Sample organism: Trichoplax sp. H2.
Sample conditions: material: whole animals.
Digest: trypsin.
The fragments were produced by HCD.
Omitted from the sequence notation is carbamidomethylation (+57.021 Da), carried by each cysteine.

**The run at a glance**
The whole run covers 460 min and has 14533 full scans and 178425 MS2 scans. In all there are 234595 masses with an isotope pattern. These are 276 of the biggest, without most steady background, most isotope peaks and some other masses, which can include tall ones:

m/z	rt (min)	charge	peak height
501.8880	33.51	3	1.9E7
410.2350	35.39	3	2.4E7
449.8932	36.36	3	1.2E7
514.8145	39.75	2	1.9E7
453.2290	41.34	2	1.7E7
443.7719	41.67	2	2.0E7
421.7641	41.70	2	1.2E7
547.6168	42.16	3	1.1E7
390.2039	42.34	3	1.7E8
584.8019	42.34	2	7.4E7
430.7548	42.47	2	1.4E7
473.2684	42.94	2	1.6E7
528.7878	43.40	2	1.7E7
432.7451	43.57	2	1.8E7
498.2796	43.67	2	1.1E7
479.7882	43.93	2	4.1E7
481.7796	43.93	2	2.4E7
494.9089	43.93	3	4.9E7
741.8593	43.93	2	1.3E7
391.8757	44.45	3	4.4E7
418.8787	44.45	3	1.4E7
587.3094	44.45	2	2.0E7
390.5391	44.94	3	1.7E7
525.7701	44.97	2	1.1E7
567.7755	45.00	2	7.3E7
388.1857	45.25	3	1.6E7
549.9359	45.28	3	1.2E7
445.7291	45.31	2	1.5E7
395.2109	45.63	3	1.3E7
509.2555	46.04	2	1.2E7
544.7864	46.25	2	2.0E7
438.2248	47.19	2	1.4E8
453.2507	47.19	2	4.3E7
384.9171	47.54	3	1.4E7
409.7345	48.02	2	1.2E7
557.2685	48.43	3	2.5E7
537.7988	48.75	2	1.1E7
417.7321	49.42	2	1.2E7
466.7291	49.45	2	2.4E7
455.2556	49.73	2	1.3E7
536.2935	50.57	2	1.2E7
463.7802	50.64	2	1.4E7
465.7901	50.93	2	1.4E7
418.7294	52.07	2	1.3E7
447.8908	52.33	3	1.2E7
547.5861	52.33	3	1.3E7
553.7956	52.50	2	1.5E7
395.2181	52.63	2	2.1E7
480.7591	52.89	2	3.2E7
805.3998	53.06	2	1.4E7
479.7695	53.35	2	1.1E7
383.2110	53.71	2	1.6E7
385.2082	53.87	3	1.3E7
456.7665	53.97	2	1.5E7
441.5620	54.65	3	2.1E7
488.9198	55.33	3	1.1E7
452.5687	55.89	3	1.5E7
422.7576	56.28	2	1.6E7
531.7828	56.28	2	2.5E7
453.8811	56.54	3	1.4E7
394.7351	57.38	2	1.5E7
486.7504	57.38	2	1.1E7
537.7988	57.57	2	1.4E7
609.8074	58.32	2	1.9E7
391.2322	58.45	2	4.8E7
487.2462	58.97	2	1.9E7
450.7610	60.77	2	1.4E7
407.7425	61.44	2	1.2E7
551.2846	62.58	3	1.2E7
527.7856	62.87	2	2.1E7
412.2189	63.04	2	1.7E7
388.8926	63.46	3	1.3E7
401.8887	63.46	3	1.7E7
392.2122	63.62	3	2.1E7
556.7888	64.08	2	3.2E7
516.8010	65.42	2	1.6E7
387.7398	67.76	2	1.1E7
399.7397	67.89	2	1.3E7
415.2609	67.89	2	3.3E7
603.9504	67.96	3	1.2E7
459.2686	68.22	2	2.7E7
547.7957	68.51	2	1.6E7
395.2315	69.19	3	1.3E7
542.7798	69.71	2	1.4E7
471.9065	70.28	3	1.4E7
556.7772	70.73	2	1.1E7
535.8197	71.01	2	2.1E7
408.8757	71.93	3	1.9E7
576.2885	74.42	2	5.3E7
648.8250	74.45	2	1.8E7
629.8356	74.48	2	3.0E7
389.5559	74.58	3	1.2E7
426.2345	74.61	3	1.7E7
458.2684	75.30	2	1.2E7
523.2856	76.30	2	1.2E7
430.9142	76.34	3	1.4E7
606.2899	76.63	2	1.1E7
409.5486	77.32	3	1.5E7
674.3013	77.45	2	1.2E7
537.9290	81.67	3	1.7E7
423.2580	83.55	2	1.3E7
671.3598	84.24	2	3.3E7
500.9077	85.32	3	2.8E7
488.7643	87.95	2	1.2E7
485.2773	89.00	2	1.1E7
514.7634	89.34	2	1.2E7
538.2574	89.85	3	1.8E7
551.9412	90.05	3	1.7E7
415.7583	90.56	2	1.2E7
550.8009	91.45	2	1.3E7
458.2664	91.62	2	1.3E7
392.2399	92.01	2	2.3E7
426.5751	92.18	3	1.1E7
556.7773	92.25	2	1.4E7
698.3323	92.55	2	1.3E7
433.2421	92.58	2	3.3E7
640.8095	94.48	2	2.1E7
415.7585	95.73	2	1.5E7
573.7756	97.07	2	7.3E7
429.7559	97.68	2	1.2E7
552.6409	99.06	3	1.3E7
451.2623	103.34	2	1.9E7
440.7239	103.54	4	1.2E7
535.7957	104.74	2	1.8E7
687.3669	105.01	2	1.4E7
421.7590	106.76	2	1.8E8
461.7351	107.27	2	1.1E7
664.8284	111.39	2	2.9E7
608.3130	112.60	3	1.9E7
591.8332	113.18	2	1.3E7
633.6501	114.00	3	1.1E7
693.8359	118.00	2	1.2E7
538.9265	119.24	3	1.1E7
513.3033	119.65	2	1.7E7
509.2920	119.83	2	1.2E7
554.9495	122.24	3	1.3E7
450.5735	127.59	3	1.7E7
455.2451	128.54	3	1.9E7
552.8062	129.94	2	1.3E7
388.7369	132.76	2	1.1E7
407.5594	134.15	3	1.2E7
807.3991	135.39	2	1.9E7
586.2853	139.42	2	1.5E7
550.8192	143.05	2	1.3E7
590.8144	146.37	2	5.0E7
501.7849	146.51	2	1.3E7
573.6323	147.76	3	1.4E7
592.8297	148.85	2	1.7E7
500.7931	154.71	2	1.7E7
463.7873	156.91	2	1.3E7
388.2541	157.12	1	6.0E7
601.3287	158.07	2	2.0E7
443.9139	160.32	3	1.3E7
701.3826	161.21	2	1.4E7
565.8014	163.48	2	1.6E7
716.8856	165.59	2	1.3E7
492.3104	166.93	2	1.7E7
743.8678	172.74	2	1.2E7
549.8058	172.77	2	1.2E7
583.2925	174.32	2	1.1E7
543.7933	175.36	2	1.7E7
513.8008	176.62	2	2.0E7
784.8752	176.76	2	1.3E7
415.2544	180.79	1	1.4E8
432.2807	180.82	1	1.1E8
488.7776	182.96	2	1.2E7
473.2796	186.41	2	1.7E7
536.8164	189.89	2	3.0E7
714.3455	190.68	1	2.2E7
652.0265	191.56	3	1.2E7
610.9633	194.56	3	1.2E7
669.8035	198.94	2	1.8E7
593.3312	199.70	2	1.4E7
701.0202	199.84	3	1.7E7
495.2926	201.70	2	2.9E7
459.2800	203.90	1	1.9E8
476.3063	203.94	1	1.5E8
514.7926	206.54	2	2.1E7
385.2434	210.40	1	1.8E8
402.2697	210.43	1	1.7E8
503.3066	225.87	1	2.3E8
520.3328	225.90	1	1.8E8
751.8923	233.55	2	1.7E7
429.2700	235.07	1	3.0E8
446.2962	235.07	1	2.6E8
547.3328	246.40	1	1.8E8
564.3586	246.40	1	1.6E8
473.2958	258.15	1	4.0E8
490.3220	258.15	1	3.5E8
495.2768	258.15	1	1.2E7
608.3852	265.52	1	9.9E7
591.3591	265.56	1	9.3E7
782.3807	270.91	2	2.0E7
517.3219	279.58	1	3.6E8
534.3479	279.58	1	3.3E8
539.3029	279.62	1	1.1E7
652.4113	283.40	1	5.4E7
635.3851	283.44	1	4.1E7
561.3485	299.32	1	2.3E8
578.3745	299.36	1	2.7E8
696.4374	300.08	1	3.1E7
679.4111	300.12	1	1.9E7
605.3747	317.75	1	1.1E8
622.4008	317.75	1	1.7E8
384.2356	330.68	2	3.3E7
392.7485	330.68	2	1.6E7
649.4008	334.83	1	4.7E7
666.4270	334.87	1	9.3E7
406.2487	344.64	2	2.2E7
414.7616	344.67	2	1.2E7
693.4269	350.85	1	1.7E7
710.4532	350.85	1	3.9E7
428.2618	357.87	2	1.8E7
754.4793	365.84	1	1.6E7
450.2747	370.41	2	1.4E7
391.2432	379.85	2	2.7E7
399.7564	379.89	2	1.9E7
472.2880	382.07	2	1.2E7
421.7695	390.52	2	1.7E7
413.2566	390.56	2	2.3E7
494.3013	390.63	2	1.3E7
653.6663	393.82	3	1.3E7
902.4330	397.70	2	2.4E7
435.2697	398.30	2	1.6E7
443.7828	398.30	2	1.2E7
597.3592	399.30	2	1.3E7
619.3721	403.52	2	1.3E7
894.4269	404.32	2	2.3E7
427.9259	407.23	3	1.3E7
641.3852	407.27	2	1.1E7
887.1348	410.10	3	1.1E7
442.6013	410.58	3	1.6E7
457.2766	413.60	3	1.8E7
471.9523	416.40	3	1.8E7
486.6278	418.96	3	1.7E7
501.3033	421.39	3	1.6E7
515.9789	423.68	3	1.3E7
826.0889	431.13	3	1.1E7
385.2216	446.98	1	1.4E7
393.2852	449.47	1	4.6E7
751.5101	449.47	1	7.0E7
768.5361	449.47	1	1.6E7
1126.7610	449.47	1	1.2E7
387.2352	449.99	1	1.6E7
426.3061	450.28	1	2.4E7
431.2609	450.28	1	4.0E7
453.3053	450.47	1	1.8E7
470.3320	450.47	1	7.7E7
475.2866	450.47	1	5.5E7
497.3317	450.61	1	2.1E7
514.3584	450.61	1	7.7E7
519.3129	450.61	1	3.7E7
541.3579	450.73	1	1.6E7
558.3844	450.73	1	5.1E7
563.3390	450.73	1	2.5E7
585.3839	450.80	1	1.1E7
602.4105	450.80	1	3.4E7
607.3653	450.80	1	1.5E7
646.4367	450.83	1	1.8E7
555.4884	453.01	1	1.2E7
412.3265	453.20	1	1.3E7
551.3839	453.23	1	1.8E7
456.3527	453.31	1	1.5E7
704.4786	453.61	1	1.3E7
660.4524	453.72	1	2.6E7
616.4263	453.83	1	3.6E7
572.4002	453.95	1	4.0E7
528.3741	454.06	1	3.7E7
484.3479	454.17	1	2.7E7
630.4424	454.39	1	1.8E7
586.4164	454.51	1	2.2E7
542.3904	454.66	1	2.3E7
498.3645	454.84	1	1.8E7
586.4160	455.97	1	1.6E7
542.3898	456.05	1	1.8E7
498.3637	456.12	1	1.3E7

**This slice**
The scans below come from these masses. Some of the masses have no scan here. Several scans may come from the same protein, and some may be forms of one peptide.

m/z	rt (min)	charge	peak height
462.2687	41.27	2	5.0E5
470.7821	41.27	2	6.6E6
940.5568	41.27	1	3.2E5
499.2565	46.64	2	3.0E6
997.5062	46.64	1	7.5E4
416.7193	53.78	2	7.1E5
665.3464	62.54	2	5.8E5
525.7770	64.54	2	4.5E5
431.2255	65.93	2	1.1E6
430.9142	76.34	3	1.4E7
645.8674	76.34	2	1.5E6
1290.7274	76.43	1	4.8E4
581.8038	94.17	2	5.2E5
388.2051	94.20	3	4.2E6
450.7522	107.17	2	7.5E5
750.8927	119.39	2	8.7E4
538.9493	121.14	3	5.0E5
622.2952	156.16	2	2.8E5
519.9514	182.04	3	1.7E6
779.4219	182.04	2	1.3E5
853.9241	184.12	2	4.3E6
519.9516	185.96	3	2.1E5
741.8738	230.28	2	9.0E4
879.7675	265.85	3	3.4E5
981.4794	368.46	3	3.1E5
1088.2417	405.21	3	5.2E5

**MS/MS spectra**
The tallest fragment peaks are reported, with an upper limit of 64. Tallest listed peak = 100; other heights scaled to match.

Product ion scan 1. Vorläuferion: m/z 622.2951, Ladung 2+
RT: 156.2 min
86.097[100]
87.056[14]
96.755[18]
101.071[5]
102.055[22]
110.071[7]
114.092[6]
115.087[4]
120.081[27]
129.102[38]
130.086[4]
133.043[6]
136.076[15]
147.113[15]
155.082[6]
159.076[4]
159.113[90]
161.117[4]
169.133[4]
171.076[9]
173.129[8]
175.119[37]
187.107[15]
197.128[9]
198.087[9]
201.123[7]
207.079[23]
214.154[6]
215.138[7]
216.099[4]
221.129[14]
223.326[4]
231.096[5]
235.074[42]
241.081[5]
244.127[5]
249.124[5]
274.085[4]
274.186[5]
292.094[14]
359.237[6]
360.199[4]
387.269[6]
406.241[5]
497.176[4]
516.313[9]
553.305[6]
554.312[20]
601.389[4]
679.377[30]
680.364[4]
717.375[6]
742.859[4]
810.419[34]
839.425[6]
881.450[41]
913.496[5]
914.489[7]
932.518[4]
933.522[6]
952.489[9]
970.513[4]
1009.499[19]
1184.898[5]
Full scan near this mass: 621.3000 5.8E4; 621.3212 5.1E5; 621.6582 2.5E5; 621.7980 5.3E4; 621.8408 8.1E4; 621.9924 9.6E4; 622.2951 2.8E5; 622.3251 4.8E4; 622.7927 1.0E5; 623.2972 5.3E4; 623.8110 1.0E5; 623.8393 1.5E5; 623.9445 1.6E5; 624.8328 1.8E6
Peak annotations:
175.12 y1
274.19 y2
387.27 y3
516.31 y4
679.38 y5
810.42 y6
881.45 y7
952.49 y8
1009.50 y9
235.07 b2
292.09 b3
171.08 b2-CH4SO
274.09 b3-H2O
207.08 a2
198.09 SGA-H2O internal
216.10 SGA internal
86.10 imm. L/I
102.06 imm. E
136.08 imm. Y
Best match: M(ox)SGAAMYELVR, probability 99%
Protein: H(+)-transporting two-sector ATPase (TRIADDRAFT_50246, B3RW75, Trichoplax adhaerens)

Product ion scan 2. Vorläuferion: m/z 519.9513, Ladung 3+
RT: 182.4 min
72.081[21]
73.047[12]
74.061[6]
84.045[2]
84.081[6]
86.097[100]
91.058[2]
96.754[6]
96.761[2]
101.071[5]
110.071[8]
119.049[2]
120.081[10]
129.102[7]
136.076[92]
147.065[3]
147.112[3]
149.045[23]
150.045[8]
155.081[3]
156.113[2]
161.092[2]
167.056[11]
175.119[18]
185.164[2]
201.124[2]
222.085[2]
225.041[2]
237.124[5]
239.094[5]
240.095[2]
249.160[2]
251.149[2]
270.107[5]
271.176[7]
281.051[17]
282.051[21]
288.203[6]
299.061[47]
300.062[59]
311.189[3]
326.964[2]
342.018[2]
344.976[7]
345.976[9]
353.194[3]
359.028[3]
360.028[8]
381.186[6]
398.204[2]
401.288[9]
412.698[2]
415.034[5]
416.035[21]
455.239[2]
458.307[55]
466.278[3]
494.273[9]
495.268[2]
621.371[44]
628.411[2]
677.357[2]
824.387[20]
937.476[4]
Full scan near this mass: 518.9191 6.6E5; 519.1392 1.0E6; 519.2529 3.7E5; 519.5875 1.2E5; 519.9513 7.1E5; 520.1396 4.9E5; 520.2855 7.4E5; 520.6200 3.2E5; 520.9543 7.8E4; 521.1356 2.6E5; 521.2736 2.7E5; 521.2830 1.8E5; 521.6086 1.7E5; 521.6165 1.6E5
Peak annotations:
175.12 y1
288.20 y2
401.29 y3
458.31 y4
621.37 y5
311.19 y5^2
381.19 b4
494.27 b5
824.39 b9
412.70 b9^2
937.48 b10
271.18 y2-NH3
129.10 a2
353.19 a4
466.28 a5
251.15 HI internal
72.08 imm. V
74.06 imm. T
86.10 imm. L/I
110.07 imm. H
136.08 imm. Y
Best match: VGSHITGGDIYGIIR, probability 99%
Protein: H(+)-transporting two-sector ATPase (TRIADDRAFT_50246, B3RW75, Trichoplax adhaerens)

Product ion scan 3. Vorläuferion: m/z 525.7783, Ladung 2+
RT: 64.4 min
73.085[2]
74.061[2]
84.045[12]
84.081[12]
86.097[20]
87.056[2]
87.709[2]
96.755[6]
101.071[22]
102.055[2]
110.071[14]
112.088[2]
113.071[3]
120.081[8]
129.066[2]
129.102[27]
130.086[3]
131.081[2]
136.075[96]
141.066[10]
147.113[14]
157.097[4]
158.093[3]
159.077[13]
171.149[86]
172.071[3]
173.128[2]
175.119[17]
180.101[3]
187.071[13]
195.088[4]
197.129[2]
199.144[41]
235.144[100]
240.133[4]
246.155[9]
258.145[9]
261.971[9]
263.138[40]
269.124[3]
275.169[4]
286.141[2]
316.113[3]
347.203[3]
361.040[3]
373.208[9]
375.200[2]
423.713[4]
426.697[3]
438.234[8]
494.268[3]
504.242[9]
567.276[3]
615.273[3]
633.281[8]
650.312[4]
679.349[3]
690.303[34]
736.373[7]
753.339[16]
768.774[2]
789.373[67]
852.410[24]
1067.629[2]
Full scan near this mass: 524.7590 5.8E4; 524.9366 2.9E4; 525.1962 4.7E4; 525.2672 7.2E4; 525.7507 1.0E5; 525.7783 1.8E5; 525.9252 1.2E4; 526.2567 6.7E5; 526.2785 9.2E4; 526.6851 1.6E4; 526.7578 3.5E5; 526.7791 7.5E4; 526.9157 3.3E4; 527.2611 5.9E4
Peak annotations:
147.11 y1
275.17 y2
438.23 y3
567.28 y4
753.34 y6
852.41 y7
199.14 b2
129.10 y1-H2O
130.09 y1-NH3
258.15 y2-NH3
171.15 a2
286.14 VGE internal
316.11 GEE internal
84.05 imm. E-H2O
84.08 imm. K-NH3
101.07 imm. Q
102.06 imm. E
136.08 imm. Y
Best match: VVVGEEYQK, probability 99%
Protein: Succinyl-CoA:3-ketoacid-coenzyme A transferase (TRIADDRAFT_64132, B3S3N3, Trichoplax adhaerens)

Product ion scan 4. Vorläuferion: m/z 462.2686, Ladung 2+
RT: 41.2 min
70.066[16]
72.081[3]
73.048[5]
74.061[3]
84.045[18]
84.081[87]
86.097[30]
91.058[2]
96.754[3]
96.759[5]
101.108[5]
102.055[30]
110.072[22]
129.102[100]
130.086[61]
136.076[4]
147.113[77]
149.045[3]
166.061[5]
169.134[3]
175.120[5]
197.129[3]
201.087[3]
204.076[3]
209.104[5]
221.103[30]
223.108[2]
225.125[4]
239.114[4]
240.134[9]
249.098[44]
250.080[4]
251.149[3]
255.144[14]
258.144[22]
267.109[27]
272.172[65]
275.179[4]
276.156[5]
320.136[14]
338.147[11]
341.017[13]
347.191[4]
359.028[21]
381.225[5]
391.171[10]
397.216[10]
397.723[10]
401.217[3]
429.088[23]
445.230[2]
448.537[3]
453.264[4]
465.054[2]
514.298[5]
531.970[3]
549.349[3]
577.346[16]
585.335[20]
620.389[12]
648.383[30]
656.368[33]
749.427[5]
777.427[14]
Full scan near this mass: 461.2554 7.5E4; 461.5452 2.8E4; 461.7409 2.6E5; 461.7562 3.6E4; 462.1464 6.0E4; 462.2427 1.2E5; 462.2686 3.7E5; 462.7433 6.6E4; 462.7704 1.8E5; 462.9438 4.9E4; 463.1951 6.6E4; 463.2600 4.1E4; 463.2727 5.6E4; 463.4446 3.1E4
Peak annotations:
147.11 y1
276.16 y2
347.19 y3
225.13 b2
381.23 b3
577.35 b5
648.38 b6
777.43 b7
129.10 y1-H2O
130.09 y1-NH3
258.14 y2-H2O
84.05 a1
197.13 a2
549.35 a5
620.39 a6
749.43 a7
453.26 parent-H2O^2
70.07 imm. P
72.08 imm. V
84.08 imm. K-NH3
86.10 imm. L/I
101.11 imm. K
102.06 imm. E
Best match: (pyro)-QLRPVAEK, probability 99%
Protein: H(+)-transporting two-sector ATPase (TRIADDRAFT_50246, B3RW75, Trichoplax adhaerens)

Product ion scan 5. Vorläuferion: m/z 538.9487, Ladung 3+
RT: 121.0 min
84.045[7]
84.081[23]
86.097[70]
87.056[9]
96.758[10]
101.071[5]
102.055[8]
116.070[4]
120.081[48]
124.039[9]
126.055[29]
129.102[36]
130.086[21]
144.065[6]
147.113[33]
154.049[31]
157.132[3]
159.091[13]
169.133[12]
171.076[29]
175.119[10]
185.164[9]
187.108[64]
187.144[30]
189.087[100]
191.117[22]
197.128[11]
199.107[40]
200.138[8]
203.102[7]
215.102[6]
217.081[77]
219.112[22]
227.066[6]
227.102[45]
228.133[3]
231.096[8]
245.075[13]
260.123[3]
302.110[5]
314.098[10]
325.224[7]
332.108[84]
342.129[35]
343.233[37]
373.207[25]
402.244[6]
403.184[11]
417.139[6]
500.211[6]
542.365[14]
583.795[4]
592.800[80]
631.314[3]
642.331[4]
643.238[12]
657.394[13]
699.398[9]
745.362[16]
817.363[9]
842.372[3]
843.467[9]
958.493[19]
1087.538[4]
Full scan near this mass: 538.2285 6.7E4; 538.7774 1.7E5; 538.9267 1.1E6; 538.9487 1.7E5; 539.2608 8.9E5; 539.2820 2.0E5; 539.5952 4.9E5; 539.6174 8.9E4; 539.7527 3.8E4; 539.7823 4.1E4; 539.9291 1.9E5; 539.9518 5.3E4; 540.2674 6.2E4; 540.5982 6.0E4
Peak annotations:
147.11 y1
373.21 y3
187.11 y3^2
699.40 y6
817.36 b7
129.10 y1-H2O
130.09 y1-NH3
197.13 b2-H2O
228.13 b4-NH3^2
187.14 a2
84.05 imm. E-H2O
84.08 imm. K-NH3
86.10 imm. L/I
87.06 imm. N
102.06 imm. E
Best match: TITRDDDVVNIPEK, probability 90%
Protein: Succinyl-CoA:3-ketoacid-coenzyme A transferase (TRIADDRAFT_64132, B3S3N3, Trichoplax adhaerens)
Apparently also in the isolation window: SEDVPEDWDAKPVK/3 at m/z 538.93, with b2 217.08, b3 332.11, y3 343.23, y5 542.37, y6 657.39, y7 843.47, y8 958.49, y9 1087.54

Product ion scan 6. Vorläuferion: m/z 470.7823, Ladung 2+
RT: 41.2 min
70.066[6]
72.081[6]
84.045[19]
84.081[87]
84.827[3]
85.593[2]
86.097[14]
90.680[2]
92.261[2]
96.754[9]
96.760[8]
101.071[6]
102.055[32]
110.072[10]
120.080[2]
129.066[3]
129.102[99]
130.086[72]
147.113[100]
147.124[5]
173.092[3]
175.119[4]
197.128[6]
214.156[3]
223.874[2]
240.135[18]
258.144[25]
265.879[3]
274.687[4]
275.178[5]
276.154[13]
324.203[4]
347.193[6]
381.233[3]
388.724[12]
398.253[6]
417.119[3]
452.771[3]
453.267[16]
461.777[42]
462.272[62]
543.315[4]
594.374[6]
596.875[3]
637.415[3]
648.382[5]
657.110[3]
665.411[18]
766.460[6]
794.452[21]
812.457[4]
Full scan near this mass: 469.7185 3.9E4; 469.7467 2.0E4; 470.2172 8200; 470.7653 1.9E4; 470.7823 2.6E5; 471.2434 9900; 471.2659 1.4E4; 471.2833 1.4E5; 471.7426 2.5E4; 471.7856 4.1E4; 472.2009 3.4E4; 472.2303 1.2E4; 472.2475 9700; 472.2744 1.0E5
Relative to scan 4, the neutral mass is about 17.03 Da heavier. Shared peaks include that scan's y1, y2 and y3. Shifted by that mass: that scan's b3 to 398.25, b5 to 594.37, b6 to 665.41, b7 to 794.45.
Peak annotations:
147.11 y1
276.15 y2
347.19 y3
543.32 y5
398.25 b3
594.37 b5
665.41 b6
794.45 b7
129.10 y1-H2O
130.09 y1-NH3
258.14 y2-H2O
648.38 b6-NH3
324.20 b6-H2O^2
388.72 b7-H2O^2
101.07 a1
214.16 a2
637.42 a6
766.46 a7
461.78 parent-H2O^2
462.27 parent-NH3^2
197.13 PV internal
70.07 imm. P
72.08 imm. V
84.05 imm. E-H2O
84.08 imm. K-NH3
86.10 imm. L/I
102.06 imm. E
Best match: QLRPVAEK, probability 95%
Protein: H(+)-transporting two-sector ATPase (TRIADDRAFT_50246, B3RW75, Trichoplax adhaerens)

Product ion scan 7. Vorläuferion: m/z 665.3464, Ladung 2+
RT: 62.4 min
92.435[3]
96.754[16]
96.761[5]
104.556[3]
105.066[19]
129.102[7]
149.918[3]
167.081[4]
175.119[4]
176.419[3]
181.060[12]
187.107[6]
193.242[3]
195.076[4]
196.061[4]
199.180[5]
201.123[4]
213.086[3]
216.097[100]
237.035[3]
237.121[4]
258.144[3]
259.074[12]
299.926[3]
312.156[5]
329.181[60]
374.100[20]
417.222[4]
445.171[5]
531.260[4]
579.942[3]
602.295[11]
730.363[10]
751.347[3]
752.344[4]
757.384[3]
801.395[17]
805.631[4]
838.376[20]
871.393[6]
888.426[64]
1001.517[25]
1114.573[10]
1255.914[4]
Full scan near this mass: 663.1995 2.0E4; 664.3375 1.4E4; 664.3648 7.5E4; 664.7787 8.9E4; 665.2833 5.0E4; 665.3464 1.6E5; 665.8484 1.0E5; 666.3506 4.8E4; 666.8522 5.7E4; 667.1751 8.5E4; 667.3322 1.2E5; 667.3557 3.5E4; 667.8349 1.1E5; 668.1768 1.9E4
Peak annotations:
175.12 y1
417.22 y3
531.26 y4
602.30 y5
730.36 y6
801.40 y7
888.43 y8
1001.52 y9
216.10 b2
329.18 b3
871.39 y8-NH3
312.16 b3-NH3
201.12 IS internal
Best match: SQLISAQANNQR, probability 99%
Protein: BZIP domain-containing protein (TRIADDRAFT_54834, B3RT45, Trichoplax adhaerens)

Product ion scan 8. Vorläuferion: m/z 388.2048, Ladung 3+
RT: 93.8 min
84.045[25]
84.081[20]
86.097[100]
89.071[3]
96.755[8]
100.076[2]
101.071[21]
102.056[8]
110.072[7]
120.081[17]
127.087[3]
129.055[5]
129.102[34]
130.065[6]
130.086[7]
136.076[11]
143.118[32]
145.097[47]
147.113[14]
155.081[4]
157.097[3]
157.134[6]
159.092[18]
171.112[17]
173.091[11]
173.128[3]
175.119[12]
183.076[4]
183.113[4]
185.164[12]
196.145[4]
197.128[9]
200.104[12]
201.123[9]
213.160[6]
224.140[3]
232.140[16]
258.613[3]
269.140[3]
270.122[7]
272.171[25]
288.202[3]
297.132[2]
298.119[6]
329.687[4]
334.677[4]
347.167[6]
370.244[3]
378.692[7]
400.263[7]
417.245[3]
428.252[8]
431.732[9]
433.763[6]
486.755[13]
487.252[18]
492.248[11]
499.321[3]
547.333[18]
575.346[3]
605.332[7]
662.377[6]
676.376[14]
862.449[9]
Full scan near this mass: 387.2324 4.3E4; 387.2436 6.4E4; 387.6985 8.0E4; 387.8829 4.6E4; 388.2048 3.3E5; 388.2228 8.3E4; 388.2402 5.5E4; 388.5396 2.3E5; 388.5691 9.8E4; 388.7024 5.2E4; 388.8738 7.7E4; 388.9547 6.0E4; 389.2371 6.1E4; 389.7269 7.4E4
Peak annotations:
175.12 y1
272.17 y2
400.26 y3
547.33 y4
676.38 y5
862.45 y6
431.73 y6^2
173.09 b2
329.69 y5-H2O^2
486.76 y7-H2O^2
487.25 y7-NH3^2
155.08 b2-H2O
145.10 a2
84.05 imm. E-H2O
84.08 imm. K-NH3
101.07 imm. Q
102.06 imm. E
120.08 imm. F
159.09 imm. W
Best match: TAQWEFKPR, probability 99%
Protein: H(+)-transporting two-sector ATPase (TRIADDRAFT_50246, B3RW75, Trichoplax adhaerens)

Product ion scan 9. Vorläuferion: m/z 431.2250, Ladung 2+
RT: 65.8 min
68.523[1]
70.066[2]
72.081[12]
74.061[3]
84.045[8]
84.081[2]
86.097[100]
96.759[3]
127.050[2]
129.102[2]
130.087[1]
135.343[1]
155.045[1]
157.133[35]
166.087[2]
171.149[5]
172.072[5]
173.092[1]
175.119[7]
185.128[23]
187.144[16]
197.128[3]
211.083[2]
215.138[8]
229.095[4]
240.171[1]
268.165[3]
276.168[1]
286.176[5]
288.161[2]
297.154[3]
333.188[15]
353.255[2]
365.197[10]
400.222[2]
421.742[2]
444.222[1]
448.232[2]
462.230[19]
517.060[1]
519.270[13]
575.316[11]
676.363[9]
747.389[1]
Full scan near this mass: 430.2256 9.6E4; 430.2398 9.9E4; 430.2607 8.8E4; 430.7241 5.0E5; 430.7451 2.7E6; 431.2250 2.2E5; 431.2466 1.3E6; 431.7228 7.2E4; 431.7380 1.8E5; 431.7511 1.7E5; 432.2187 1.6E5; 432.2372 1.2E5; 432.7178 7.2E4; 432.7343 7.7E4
Peak annotations:
175.12 y1
333.19 y3
462.23 y4
575.32 y5
288.16 y5^2
400.22 b4
444.22 y4-H2O
84.05 imm. E-H2O
86.10 imm. L/I
Best match: AQSLEASR, probability 70%; or GNGIACIR as its M+1 isotope, probability 10%; or none of these, probability 20%
More than one peptide fits the precursor and some of the fragments.
Protein: DH domain-containing protein (TRIADDRAFT_60035, B3S744, Trichoplax adhaerens), if the peptide is right

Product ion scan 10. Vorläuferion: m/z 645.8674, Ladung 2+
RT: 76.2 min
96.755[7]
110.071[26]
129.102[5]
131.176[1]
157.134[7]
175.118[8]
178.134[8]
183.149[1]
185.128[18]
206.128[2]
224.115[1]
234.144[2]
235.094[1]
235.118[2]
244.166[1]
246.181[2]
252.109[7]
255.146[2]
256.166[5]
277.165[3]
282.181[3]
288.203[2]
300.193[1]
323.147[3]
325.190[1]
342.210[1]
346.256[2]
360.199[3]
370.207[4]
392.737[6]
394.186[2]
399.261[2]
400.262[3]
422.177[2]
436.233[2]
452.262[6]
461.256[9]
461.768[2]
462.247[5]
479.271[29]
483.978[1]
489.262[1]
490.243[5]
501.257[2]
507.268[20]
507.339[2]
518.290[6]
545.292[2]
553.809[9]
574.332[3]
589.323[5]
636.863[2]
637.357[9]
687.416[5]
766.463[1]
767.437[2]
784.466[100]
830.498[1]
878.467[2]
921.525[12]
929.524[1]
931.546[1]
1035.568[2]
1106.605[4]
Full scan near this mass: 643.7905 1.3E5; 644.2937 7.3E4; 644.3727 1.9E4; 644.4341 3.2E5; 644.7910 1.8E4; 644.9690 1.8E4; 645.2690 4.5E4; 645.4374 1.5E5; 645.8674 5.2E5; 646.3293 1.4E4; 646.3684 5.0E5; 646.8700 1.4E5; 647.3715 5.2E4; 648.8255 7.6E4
Peak annotations:
175.12 y1
360.20 y3
574.33 y5
687.42 y6
784.47 y7
392.74 y7^2
921.53 y8
1035.57 y9
518.29 y9^2
1106.61 y10
553.81 y10^2
589.32 y11^2
185.13 b2
256.17 b3
370.21 b4
507.27 b5
830.50 b8
931.55 b9
766.46 y7-H2O
767.44 y7-NH3
452.26 y8-H2O^2
545.29 y10-NH3^2
489.26 b5-H2O
490.24 b5-NH3
157.13 a2
479.27 a5
636.86 parent-H2O^2
637.36 parent-NH3^2
224.12 NH-CO internal
235.12 HP internal
252.11 NH internal
323.15 ANH internal
394.19 AANH internal
462.25 NHPL internal
110.07 imm. H
Best match: LAANHPLLTGQR, probability 99%
Protein: H(+)-transporting two-sector ATPase (TRIADDRAFT_50246, B3RW75, Trichoplax adhaerens)

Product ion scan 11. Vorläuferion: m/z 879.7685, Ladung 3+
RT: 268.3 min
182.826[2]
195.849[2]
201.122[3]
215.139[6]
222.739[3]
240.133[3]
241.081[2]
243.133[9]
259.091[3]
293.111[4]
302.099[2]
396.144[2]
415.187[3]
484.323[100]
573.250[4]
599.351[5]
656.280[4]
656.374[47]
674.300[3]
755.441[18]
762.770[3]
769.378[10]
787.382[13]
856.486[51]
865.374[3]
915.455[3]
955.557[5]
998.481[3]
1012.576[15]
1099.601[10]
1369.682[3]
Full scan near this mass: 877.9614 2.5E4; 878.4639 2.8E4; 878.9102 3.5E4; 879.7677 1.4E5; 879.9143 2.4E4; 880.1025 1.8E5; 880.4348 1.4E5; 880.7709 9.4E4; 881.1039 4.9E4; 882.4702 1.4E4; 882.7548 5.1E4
Peak annotations:
484.32 y4
599.35 y5
656.37 y6
755.44 y7
856.49 y8
955.56 y9
1012.58 y10
1099.60 y11
243.13 b2
415.19 b4
573.25 b6
674.30 b7
787.38 b8
656.28 b7-H2O
769.38 b8-H2O
998.48 b10-H2O
215.14 a2
201.12 VT internal
241.08 EE-H2O internal
259.09 EE internal
293.11 YE internal
302.10 EGD internal
Best match: LEGDSATIQTYEETSGVTVGDPVLR, probability 99%
Protein: H(+)-transporting two-sector ATPase (TRIADDRAFT_50246, B3RW75, Trichoplax adhaerens)

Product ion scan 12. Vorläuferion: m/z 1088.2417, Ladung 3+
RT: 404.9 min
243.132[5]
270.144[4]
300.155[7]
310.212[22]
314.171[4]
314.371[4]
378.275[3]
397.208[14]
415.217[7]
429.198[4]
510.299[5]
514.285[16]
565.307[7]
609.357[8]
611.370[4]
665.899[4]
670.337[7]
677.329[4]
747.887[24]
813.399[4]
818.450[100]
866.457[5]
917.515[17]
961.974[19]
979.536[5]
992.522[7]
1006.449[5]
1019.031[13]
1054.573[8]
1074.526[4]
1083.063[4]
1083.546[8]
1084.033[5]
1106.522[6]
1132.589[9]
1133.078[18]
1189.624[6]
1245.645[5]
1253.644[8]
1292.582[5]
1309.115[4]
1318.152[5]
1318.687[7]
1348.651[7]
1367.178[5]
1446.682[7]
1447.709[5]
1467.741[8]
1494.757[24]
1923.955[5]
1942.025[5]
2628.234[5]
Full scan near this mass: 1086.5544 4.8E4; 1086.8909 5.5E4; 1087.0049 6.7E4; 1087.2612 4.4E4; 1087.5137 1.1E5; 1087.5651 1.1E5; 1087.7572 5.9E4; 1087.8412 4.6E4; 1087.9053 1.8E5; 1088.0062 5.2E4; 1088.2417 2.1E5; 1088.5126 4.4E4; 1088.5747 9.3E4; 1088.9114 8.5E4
Peak annotations:
565.31 y4
818.45 y7
917.52 y8
1054.57 y9
1494.76 y13
747.89 y13^2
961.97 y17^2
1132.59 y20^2
1074.53 y19-NH3^2
310.21 b3-H2O
609.36 b6-H2O
866.46 b8-H2O
979.54 b9-H2O
243.13 EI internal
300.16 AEV internal
314.17 IAE internal
415.22 TIAE internal
429.20 AEVE internal
Best match: ITIAEVEQLVEIGELEPDEVHVPGVYVQR as its M+2 isotope, probability 80%; or ITIAEVEQ(deam)LVEIGELEPDEVHVPGVYVQR as its M+1 isotope, probability 10%
A deamidated peptide is hard to tell from a heavier isotope of the unmodified one.
Protein: Succinyl-CoA:3-ketoacid-coenzyme A transferase (TRIADDRAFT_64132, B3S3N3, Trichoplax adhaerens)

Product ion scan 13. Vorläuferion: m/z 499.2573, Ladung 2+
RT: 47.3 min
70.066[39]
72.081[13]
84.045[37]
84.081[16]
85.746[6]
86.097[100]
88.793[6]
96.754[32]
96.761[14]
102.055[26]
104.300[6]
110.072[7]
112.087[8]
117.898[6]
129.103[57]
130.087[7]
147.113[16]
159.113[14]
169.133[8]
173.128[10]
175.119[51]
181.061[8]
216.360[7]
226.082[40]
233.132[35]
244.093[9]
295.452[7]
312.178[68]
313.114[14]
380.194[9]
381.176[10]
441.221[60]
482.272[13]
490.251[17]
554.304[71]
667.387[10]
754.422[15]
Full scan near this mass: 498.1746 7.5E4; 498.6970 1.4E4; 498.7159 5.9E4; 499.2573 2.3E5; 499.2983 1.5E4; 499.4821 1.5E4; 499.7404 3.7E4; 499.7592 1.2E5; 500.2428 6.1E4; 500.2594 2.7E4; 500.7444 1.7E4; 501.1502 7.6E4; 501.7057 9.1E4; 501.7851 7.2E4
Peak annotations:
175.12 y1
312.18 y2
441.22 y3
554.30 y4
667.39 y5
754.42 y6
244.09 b2
226.08 b2-H2O
313.11 b3-H2O
102.06 a1
490.25 parent-H2O^2
380.19 IEH internal
84.05 imm. E-H2O
86.10 imm. L/I
110.07 imm. H
112.09 imm. R-NH3
Best match: ENSLIEHR, probability 99%
Protein: H(+)-transporting two-sector ATPase (TRIADDRAFT_50246, B3RW75, Trichoplax adhaerens)

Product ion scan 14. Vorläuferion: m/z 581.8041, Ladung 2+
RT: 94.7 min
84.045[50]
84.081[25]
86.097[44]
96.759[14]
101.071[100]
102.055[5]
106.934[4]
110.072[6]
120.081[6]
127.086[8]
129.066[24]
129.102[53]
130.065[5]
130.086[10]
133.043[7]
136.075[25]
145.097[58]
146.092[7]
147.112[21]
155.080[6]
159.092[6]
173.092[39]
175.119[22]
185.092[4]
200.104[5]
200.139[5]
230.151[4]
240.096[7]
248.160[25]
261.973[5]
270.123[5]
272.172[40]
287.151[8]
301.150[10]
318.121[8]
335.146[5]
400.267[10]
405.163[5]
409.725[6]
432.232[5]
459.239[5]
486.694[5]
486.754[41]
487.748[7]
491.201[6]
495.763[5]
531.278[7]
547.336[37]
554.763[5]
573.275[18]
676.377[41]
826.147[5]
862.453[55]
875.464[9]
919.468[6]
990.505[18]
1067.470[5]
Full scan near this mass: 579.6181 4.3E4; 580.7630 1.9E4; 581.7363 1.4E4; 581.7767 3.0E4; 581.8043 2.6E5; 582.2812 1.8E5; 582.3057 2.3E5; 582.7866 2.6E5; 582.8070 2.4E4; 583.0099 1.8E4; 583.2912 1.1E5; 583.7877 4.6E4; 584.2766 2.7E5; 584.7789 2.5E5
Same neutral mass as scan 8, at another charge. The peaks in common include scan 8's b2, y1, y2, y3, y4, y5 and y6.
Peak annotations:
175.12 y1
272.17 y2
400.27 y3
547.34 y4
676.38 y5
862.45 y6
990.51 y7
495.76 y7^2
531.28 y8^2
173.09 b2
301.15 b3
486.75 y7-H2O^2
155.08 b2-H2O
145.10 a2
200.10 AQ internal
84.05 imm. E-H2O
84.08 imm. K-NH3
101.07 imm. Q
102.06 imm. E
120.08 imm. F
159.09 imm. W
Best match: TAQWEFKPR, probability 99%
Protein: H(+)-transporting two-sector ATPase (TRIADDRAFT_50246, B3RW75, Trichoplax adhaerens)

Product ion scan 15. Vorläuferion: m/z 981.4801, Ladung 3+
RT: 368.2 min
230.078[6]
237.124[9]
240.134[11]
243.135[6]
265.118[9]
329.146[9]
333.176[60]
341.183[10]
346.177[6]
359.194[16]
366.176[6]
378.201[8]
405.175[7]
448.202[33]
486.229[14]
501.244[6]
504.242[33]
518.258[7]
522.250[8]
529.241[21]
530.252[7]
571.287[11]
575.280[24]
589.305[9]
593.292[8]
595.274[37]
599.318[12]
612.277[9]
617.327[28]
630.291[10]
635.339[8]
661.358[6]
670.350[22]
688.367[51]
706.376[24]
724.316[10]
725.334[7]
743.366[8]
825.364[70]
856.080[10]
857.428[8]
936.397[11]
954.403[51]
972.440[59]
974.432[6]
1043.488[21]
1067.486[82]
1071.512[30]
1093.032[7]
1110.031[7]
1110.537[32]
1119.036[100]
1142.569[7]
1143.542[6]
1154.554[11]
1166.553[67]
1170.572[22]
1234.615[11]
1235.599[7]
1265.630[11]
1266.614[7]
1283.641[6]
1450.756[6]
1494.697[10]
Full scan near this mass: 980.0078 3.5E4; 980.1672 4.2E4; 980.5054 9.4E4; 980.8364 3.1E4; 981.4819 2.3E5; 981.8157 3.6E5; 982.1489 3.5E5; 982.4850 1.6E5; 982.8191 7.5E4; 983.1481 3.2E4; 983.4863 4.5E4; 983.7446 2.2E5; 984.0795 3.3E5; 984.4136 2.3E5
Peak annotations:
333.18 y3
448.20 y4
595.27 y5
724.32 y6
825.36 y7
954.40 y8
1067.49 y9
1166.55 y10
1265.63 y11
1494.70 y13
1119.04 y20^2
1154.55 y21^2
359.19 b4
522.25 b5
635.34 b6
706.38 b7
1234.62 b12
936.40 y8-H2O
575.28 y10-NH3^2
1110.03 y20-H2O^2
1110.54 y20-NH3^2
1283.64 y23-H2O^2
240.13 b3-H2O
341.18 b4-H2O
504.24 b5-H2O
617.33 b6-H2O
688.37 b7-H2O
230.08 ND internal
237.12 TY-CO internal
243.14 LE internal
265.12 TY internal
329.15 NDV internal
366.18 PPGN internal
378.20 TYI internal
529.24 PPGNY internal
630.29 PPGNYT internal
Best match: GTVTYIAPPGNYTINDVVLETEFDGEK, probability 99%
Protein: H(+)-transporting two-sector ATPase (TRIADDRAFT_50246, B3RW75, Trichoplax adhaerens)

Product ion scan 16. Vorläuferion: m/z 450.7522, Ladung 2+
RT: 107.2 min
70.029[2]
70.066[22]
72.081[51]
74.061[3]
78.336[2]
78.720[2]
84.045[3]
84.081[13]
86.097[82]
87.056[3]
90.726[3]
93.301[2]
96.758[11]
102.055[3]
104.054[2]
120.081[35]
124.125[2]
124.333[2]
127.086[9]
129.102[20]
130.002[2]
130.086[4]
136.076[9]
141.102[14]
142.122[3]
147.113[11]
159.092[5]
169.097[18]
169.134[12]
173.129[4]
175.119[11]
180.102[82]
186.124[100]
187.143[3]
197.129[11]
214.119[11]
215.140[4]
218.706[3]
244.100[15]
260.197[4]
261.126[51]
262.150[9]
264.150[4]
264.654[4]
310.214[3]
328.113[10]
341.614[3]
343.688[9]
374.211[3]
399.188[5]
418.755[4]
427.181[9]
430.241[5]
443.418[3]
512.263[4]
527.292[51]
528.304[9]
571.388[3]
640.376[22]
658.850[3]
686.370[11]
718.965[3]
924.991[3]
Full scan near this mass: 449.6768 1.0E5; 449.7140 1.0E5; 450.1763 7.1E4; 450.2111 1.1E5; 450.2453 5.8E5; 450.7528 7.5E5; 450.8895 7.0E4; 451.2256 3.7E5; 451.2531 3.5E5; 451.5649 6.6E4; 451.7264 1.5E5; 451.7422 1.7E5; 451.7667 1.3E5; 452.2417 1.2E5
Peak annotations:
175.12 y1
430.24 y4
527.29 y5
264.15 y5^2
640.38 y6
261.13 b2
374.21 b3
197.13 b2-CH4SO
310.21 b3-CH4SO
418.76 parent-CH4SO^2
70.07 imm. P
86.10 imm. L/I
104.05 imm. M
Best match: LM(ox)LPPSAR, probability 98%
Protein: H(+)-transporting two-sector ATPase (TRIADDRAFT_50246, B3RW75, Trichoplax adhaerens)

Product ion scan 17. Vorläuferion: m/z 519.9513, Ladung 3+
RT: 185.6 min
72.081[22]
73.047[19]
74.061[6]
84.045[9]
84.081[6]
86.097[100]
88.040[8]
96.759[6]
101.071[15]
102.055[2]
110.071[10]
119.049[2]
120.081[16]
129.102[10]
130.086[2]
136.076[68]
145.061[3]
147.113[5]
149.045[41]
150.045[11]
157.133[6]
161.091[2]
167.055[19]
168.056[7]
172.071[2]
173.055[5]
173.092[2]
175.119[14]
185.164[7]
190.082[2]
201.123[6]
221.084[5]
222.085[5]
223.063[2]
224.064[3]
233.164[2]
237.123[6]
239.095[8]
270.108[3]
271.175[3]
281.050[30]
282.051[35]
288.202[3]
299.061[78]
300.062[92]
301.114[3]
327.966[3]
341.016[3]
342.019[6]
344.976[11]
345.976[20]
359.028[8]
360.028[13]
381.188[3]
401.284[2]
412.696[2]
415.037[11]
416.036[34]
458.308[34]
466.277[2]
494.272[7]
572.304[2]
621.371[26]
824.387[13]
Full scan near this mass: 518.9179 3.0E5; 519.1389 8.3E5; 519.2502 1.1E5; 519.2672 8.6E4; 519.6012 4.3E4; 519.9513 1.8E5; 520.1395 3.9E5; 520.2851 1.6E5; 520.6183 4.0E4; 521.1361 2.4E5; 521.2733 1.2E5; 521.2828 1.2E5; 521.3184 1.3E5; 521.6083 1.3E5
The same precursor as scan 2, but 3 min later. The peaks in common include scan 2's b5, b9, b9^2, y1, y2, y3, y4 and y5.
Peak annotations:
175.12 y1
288.20 y2
401.28 y3
458.31 y4
621.37 y5
381.19 b4
494.27 b5
824.39 b9
412.70 b9^2
271.18 y2-NH3
129.10 a2
466.28 a5
72.08 imm. V
74.06 imm. T
86.10 imm. L/I
88.04 imm. D
110.07 imm. H
136.08 imm. Y
Best match: VGSHITGGDIYGIIR, probability 99%
Protein: H(+)-transporting two-sector ATPase (TRIADDRAFT_50246, B3RW75, Trichoplax adhaerens)

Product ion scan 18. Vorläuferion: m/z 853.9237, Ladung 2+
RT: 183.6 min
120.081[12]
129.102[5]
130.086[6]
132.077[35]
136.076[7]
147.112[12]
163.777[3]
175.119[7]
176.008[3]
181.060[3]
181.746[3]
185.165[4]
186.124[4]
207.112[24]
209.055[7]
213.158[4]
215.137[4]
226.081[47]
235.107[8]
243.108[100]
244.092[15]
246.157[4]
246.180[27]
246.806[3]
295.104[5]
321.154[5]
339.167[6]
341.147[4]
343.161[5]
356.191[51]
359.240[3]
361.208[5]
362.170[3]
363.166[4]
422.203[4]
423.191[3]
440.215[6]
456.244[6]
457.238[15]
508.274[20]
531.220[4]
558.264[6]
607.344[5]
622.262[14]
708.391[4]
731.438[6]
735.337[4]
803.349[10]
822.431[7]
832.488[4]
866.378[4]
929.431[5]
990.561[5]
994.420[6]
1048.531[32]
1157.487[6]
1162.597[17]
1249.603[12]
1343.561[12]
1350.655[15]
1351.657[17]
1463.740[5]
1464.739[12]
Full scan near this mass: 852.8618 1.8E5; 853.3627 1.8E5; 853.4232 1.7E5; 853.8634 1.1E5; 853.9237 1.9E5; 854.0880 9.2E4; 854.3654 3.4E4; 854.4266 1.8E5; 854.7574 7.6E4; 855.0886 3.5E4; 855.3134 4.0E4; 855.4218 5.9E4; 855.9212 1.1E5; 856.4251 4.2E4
Peak annotations: no assignments
Best match: no confident match

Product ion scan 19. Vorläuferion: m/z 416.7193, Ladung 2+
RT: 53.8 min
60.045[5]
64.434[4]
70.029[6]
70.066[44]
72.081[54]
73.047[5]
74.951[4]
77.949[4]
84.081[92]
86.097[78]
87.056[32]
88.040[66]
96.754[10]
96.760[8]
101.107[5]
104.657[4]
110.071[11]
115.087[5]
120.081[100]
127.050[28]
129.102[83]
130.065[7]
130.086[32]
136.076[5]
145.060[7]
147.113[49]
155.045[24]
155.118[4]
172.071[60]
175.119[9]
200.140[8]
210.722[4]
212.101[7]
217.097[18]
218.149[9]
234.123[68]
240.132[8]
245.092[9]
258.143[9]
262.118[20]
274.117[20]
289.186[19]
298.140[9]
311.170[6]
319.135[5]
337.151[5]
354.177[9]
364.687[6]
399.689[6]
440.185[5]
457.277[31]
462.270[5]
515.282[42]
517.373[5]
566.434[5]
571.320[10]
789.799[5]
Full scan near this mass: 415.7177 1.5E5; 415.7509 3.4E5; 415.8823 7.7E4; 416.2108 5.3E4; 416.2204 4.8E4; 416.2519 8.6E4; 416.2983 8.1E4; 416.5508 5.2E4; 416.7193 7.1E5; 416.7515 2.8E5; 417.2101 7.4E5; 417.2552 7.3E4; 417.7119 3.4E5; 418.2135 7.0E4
Peak annotations:
147.11 y1
218.15 y2
289.19 y3
457.28 y5
571.32 y6
262.12 b2
129.10 y1-H2O
130.09 y1-NH3
200.14 y2-H2O
245.09 b2-NH3
87.06 a1
234.12 a2
240.13 PAA internal
311.17 PAAA internal
354.18 NPAA internal
70.07 imm. P
84.08 imm. K-NH3
101.11 imm. K
120.08 imm. F
Best match: NFNPAAAK, probability 99%
Protein: Succinyl-CoA:3-ketoacid-coenzyme A transferase (TRIADDRAFT_64132, B3S3N3, Trichoplax adhaerens)

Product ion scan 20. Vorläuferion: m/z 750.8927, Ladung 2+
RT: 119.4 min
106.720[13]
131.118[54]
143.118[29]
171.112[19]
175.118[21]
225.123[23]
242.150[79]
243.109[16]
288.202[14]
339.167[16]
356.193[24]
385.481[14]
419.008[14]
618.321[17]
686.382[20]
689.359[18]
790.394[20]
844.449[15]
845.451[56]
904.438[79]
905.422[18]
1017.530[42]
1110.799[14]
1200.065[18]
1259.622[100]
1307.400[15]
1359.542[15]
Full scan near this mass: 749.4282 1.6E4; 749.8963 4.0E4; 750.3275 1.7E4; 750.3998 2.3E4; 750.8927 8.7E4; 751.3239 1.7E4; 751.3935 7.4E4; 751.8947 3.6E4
Peak annotations:
175.12 y1
288.20 y2
618.32 y5
689.36 y6
790.39 y7
904.44 y8
1017.53 y9
1259.62 y11
242.15 b2
356.19 b3
225.12 b2-NH3
339.17 b3-NH3
243.11 QN internal
Best match: LQNQLNTAENSLR, probability 99%
Protein: BZIP domain-containing protein (TRIADDRAFT_54834, B3RT45, Trichoplax adhaerens)

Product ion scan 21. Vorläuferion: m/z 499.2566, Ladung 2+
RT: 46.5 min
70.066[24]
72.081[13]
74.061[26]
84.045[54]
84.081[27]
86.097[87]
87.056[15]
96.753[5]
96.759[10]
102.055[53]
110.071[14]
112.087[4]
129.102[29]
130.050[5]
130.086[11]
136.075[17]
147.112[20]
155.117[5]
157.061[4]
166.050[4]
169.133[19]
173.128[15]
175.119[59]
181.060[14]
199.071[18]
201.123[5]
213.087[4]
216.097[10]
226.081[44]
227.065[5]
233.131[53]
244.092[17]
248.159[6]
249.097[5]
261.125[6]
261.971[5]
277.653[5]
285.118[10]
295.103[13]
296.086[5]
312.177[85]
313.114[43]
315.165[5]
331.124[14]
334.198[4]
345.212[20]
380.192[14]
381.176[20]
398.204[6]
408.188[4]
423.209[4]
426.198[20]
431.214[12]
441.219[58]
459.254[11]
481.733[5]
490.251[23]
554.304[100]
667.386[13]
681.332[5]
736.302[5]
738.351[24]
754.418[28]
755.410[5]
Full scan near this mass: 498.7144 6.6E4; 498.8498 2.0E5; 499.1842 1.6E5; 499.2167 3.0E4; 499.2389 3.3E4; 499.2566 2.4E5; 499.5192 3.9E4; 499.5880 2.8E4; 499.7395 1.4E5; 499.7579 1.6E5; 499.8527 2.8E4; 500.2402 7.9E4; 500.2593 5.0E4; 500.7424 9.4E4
The same precursor as scan 13. The peaks in common include scan 13's b2, y1, y2, y3, y4, y5 and y6.
Peak annotations:
175.12 y1
312.18 y2
441.22 y3
554.30 y4
277.65 y4^2
667.39 y5
334.20 y5^2
754.42 y6
244.09 b2
331.12 b3
423.21 y3-H2O
226.08 b2-H2O
227.07 b2-NH3
313.11 b3-H2O
426.20 b4-H2O
102.06 a1
216.10 a2
490.25 parent-H2O^2
173.13 SL-CO internal
201.12 SL internal
315.17 NSL internal
380.19 IEH internal
84.05 imm. E-H2O
86.10 imm. L/I
87.06 imm. N
110.07 imm. H
112.09 imm. R-NH3
Best match: ENSLIEHR, probability 99%
Protein: H(+)-transporting two-sector ATPase (TRIADDRAFT_50246, B3RW75, Trichoplax adhaerens)

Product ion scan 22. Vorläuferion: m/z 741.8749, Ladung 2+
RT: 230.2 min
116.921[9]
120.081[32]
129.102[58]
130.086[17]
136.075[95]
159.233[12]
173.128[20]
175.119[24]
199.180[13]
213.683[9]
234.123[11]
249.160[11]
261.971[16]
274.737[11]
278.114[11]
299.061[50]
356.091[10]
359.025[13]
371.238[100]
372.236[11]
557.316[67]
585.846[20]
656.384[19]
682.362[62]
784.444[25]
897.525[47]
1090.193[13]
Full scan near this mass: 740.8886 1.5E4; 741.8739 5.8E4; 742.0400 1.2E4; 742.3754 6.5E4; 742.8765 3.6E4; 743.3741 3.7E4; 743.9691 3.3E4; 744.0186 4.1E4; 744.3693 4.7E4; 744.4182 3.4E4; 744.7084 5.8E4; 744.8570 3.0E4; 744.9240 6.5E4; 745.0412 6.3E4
Peak annotations:
175.12 y1
371.24 y3
557.32 y4
656.38 y5
784.44 y6
897.53 y7
136.08 imm. Y
Best match: SSYTM(ox)LQVWPVR, probability 99%
Protein: H(+)-transporting two-sector ATPase (TRIADDRAFT_50246, B3RW75, Trichoplax adhaerens)

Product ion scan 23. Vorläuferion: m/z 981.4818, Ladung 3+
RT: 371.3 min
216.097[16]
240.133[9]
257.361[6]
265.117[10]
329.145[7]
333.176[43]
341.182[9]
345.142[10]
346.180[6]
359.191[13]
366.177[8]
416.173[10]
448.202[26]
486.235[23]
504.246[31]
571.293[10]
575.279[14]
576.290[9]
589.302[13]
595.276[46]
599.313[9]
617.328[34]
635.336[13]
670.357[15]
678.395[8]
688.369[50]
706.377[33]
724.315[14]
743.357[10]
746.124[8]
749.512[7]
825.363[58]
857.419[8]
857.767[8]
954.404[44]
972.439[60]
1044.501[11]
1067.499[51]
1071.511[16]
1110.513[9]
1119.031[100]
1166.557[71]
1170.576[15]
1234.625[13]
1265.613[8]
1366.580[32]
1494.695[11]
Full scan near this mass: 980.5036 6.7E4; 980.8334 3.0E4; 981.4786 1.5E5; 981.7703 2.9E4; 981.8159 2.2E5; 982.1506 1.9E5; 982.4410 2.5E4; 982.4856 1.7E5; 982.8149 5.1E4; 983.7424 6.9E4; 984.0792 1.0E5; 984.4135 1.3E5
The same precursor as scan 15, but 3 min later. Recurring here: scan 15's y6, y7, y8, y9, y10, y11, y13 and y20^2.
Peak annotations:
333.18 y3
448.20 y4
595.28 y5
724.32 y6
825.36 y7
954.40 y8
1067.50 y9
1166.56 y10
1265.61 y11
1494.70 y13
1119.03 y20^2
359.19 b4
635.34 b6
706.38 b7
1110.51 y20-NH3^2
240.13 b3-H2O
341.18 b4-H2O
504.25 b5-H2O
617.33 b6-H2O
688.37 b7-H2O
265.12 TY internal
329.15 NDV internal
366.18 PPGN internal
Best match: GTVTYIAPPGNYTINDVVLETEFDGEK, probability 99%
Protein: H(+)-transporting two-sector ATPase (TRIADDRAFT_50246, B3RW75, Trichoplax adhaerens)

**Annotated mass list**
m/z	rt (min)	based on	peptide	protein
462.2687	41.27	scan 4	(pyro)-QLRPVAEK	H(+)-transporting two-sector ATPase (B3RW75)
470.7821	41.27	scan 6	QLRPVAEK	H(+)-transporting two-sector ATPase (B3RW75)
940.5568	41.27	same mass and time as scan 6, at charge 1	QLRPVAEK	H(+)-transporting two-sector ATPase (B3RW75)
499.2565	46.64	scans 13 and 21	ENSLIEHR	H(+)-transporting two-sector ATPase (B3RW75)
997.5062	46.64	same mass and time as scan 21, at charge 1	ENSLIEHR	H(+)-transporting two-sector ATPase (B3RW75)
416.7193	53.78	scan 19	NFNPAAAK	Succinyl-CoA:3-ketoacid-coenzyme A transferase (B3S3N3)
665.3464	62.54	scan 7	SQLISAQANNQR	BZIP domain-containing protein (B3RT45)
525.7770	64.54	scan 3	VVVGEEYQK	Succinyl-CoA:3-ketoacid-coenzyme A transferase (B3S3N3)
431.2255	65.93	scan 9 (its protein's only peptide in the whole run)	AQSLEASR (uncertain)	DH domain-containing protein (B3S744), if the peptide is right (rests on one peptide)
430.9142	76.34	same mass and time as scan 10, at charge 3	LAANHPLLTGQR	H(+)-transporting two-sector ATPase (B3RW75)
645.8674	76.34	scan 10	LAANHPLLTGQR	H(+)-transporting two-sector ATPase (B3RW75)
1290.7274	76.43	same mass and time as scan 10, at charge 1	LAANHPLLTGQR	H(+)-transporting two-sector ATPase (B3RW75)
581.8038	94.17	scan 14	TAQWEFKPR	H(+)-transporting two-sector ATPase (B3RW75)
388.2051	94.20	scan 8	TAQWEFKPR	H(+)-transporting two-sector ATPase (B3RW75)
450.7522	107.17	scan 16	LM(ox)LPPSAR	H(+)-transporting two-sector ATPase (B3RW75)
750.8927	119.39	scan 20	LQNQLNTAENSLR	BZIP domain-containing protein (B3RT45)
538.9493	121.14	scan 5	TITRDDDVVNIPEK	Succinyl-CoA:3-ketoacid-coenzyme A transferase (B3S3N3)
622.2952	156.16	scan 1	M(ox)SGAAMYELVR	H(+)-transporting two-sector ATPase (B3RW75)
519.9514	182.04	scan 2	VGSHITGGDIYGIIR	H(+)-transporting two-sector ATPase (B3RW75)
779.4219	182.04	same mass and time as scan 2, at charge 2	VGSHITGGDIYGIIR	H(+)-transporting two-sector ATPase (B3RW75)
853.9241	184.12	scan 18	unknown	-
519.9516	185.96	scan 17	VGSHITGGDIYGIIR	H(+)-transporting two-sector ATPase (B3RW75)
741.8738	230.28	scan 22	SSYTM(ox)LQVWPVR	H(+)-transporting two-sector ATPase (B3RW75)
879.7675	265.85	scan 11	LEGDSATIQTYEETSGVTVGDPVLR	H(+)-transporting two-sector ATPase (B3RW75)
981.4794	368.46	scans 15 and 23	GTVTYIAPPGNYTINDVVLETEFDGEK	H(+)-transporting two-sector ATPase (B3RW75)
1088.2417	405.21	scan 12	ITIAEVEQLVEIGELEPDEVHVPGVYVQR as its M+2 isotope (uncertain)	Succinyl-CoA:3-ketoacid-coenzyme A transferase (B3S3N3)

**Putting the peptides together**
- Scans 1, 2, 4, 6, 8, 10, 11, 13, 14, 15, 16, 17, 21, 22 and 23: 10 peptides of H(+)-transporting two-sector ATPase (TRIADDRAFT_50246, B3RW75, Trichoplax adhaerens). These scans cover residues 18-28, 41-65, 111-119 and 123-212 of its 597 residues.
- Scans 3, 5, 12 and 19: 4 peptides of Succinyl-CoA:3-ketoacid-coenzyme A transferase (TRIADDRAFT_64132, B3S3N3, Trichoplax adhaerens). These scans cover residues 177-184, 188-225 and 231-244 of its 461 residues.
- Scans 7 and 20: 2 peptides of BZIP domain-containing protein (TRIADDRAFT_54834, B3RT45, Trichoplax adhaerens). These scans cover residues 318-342 of its 413 residues.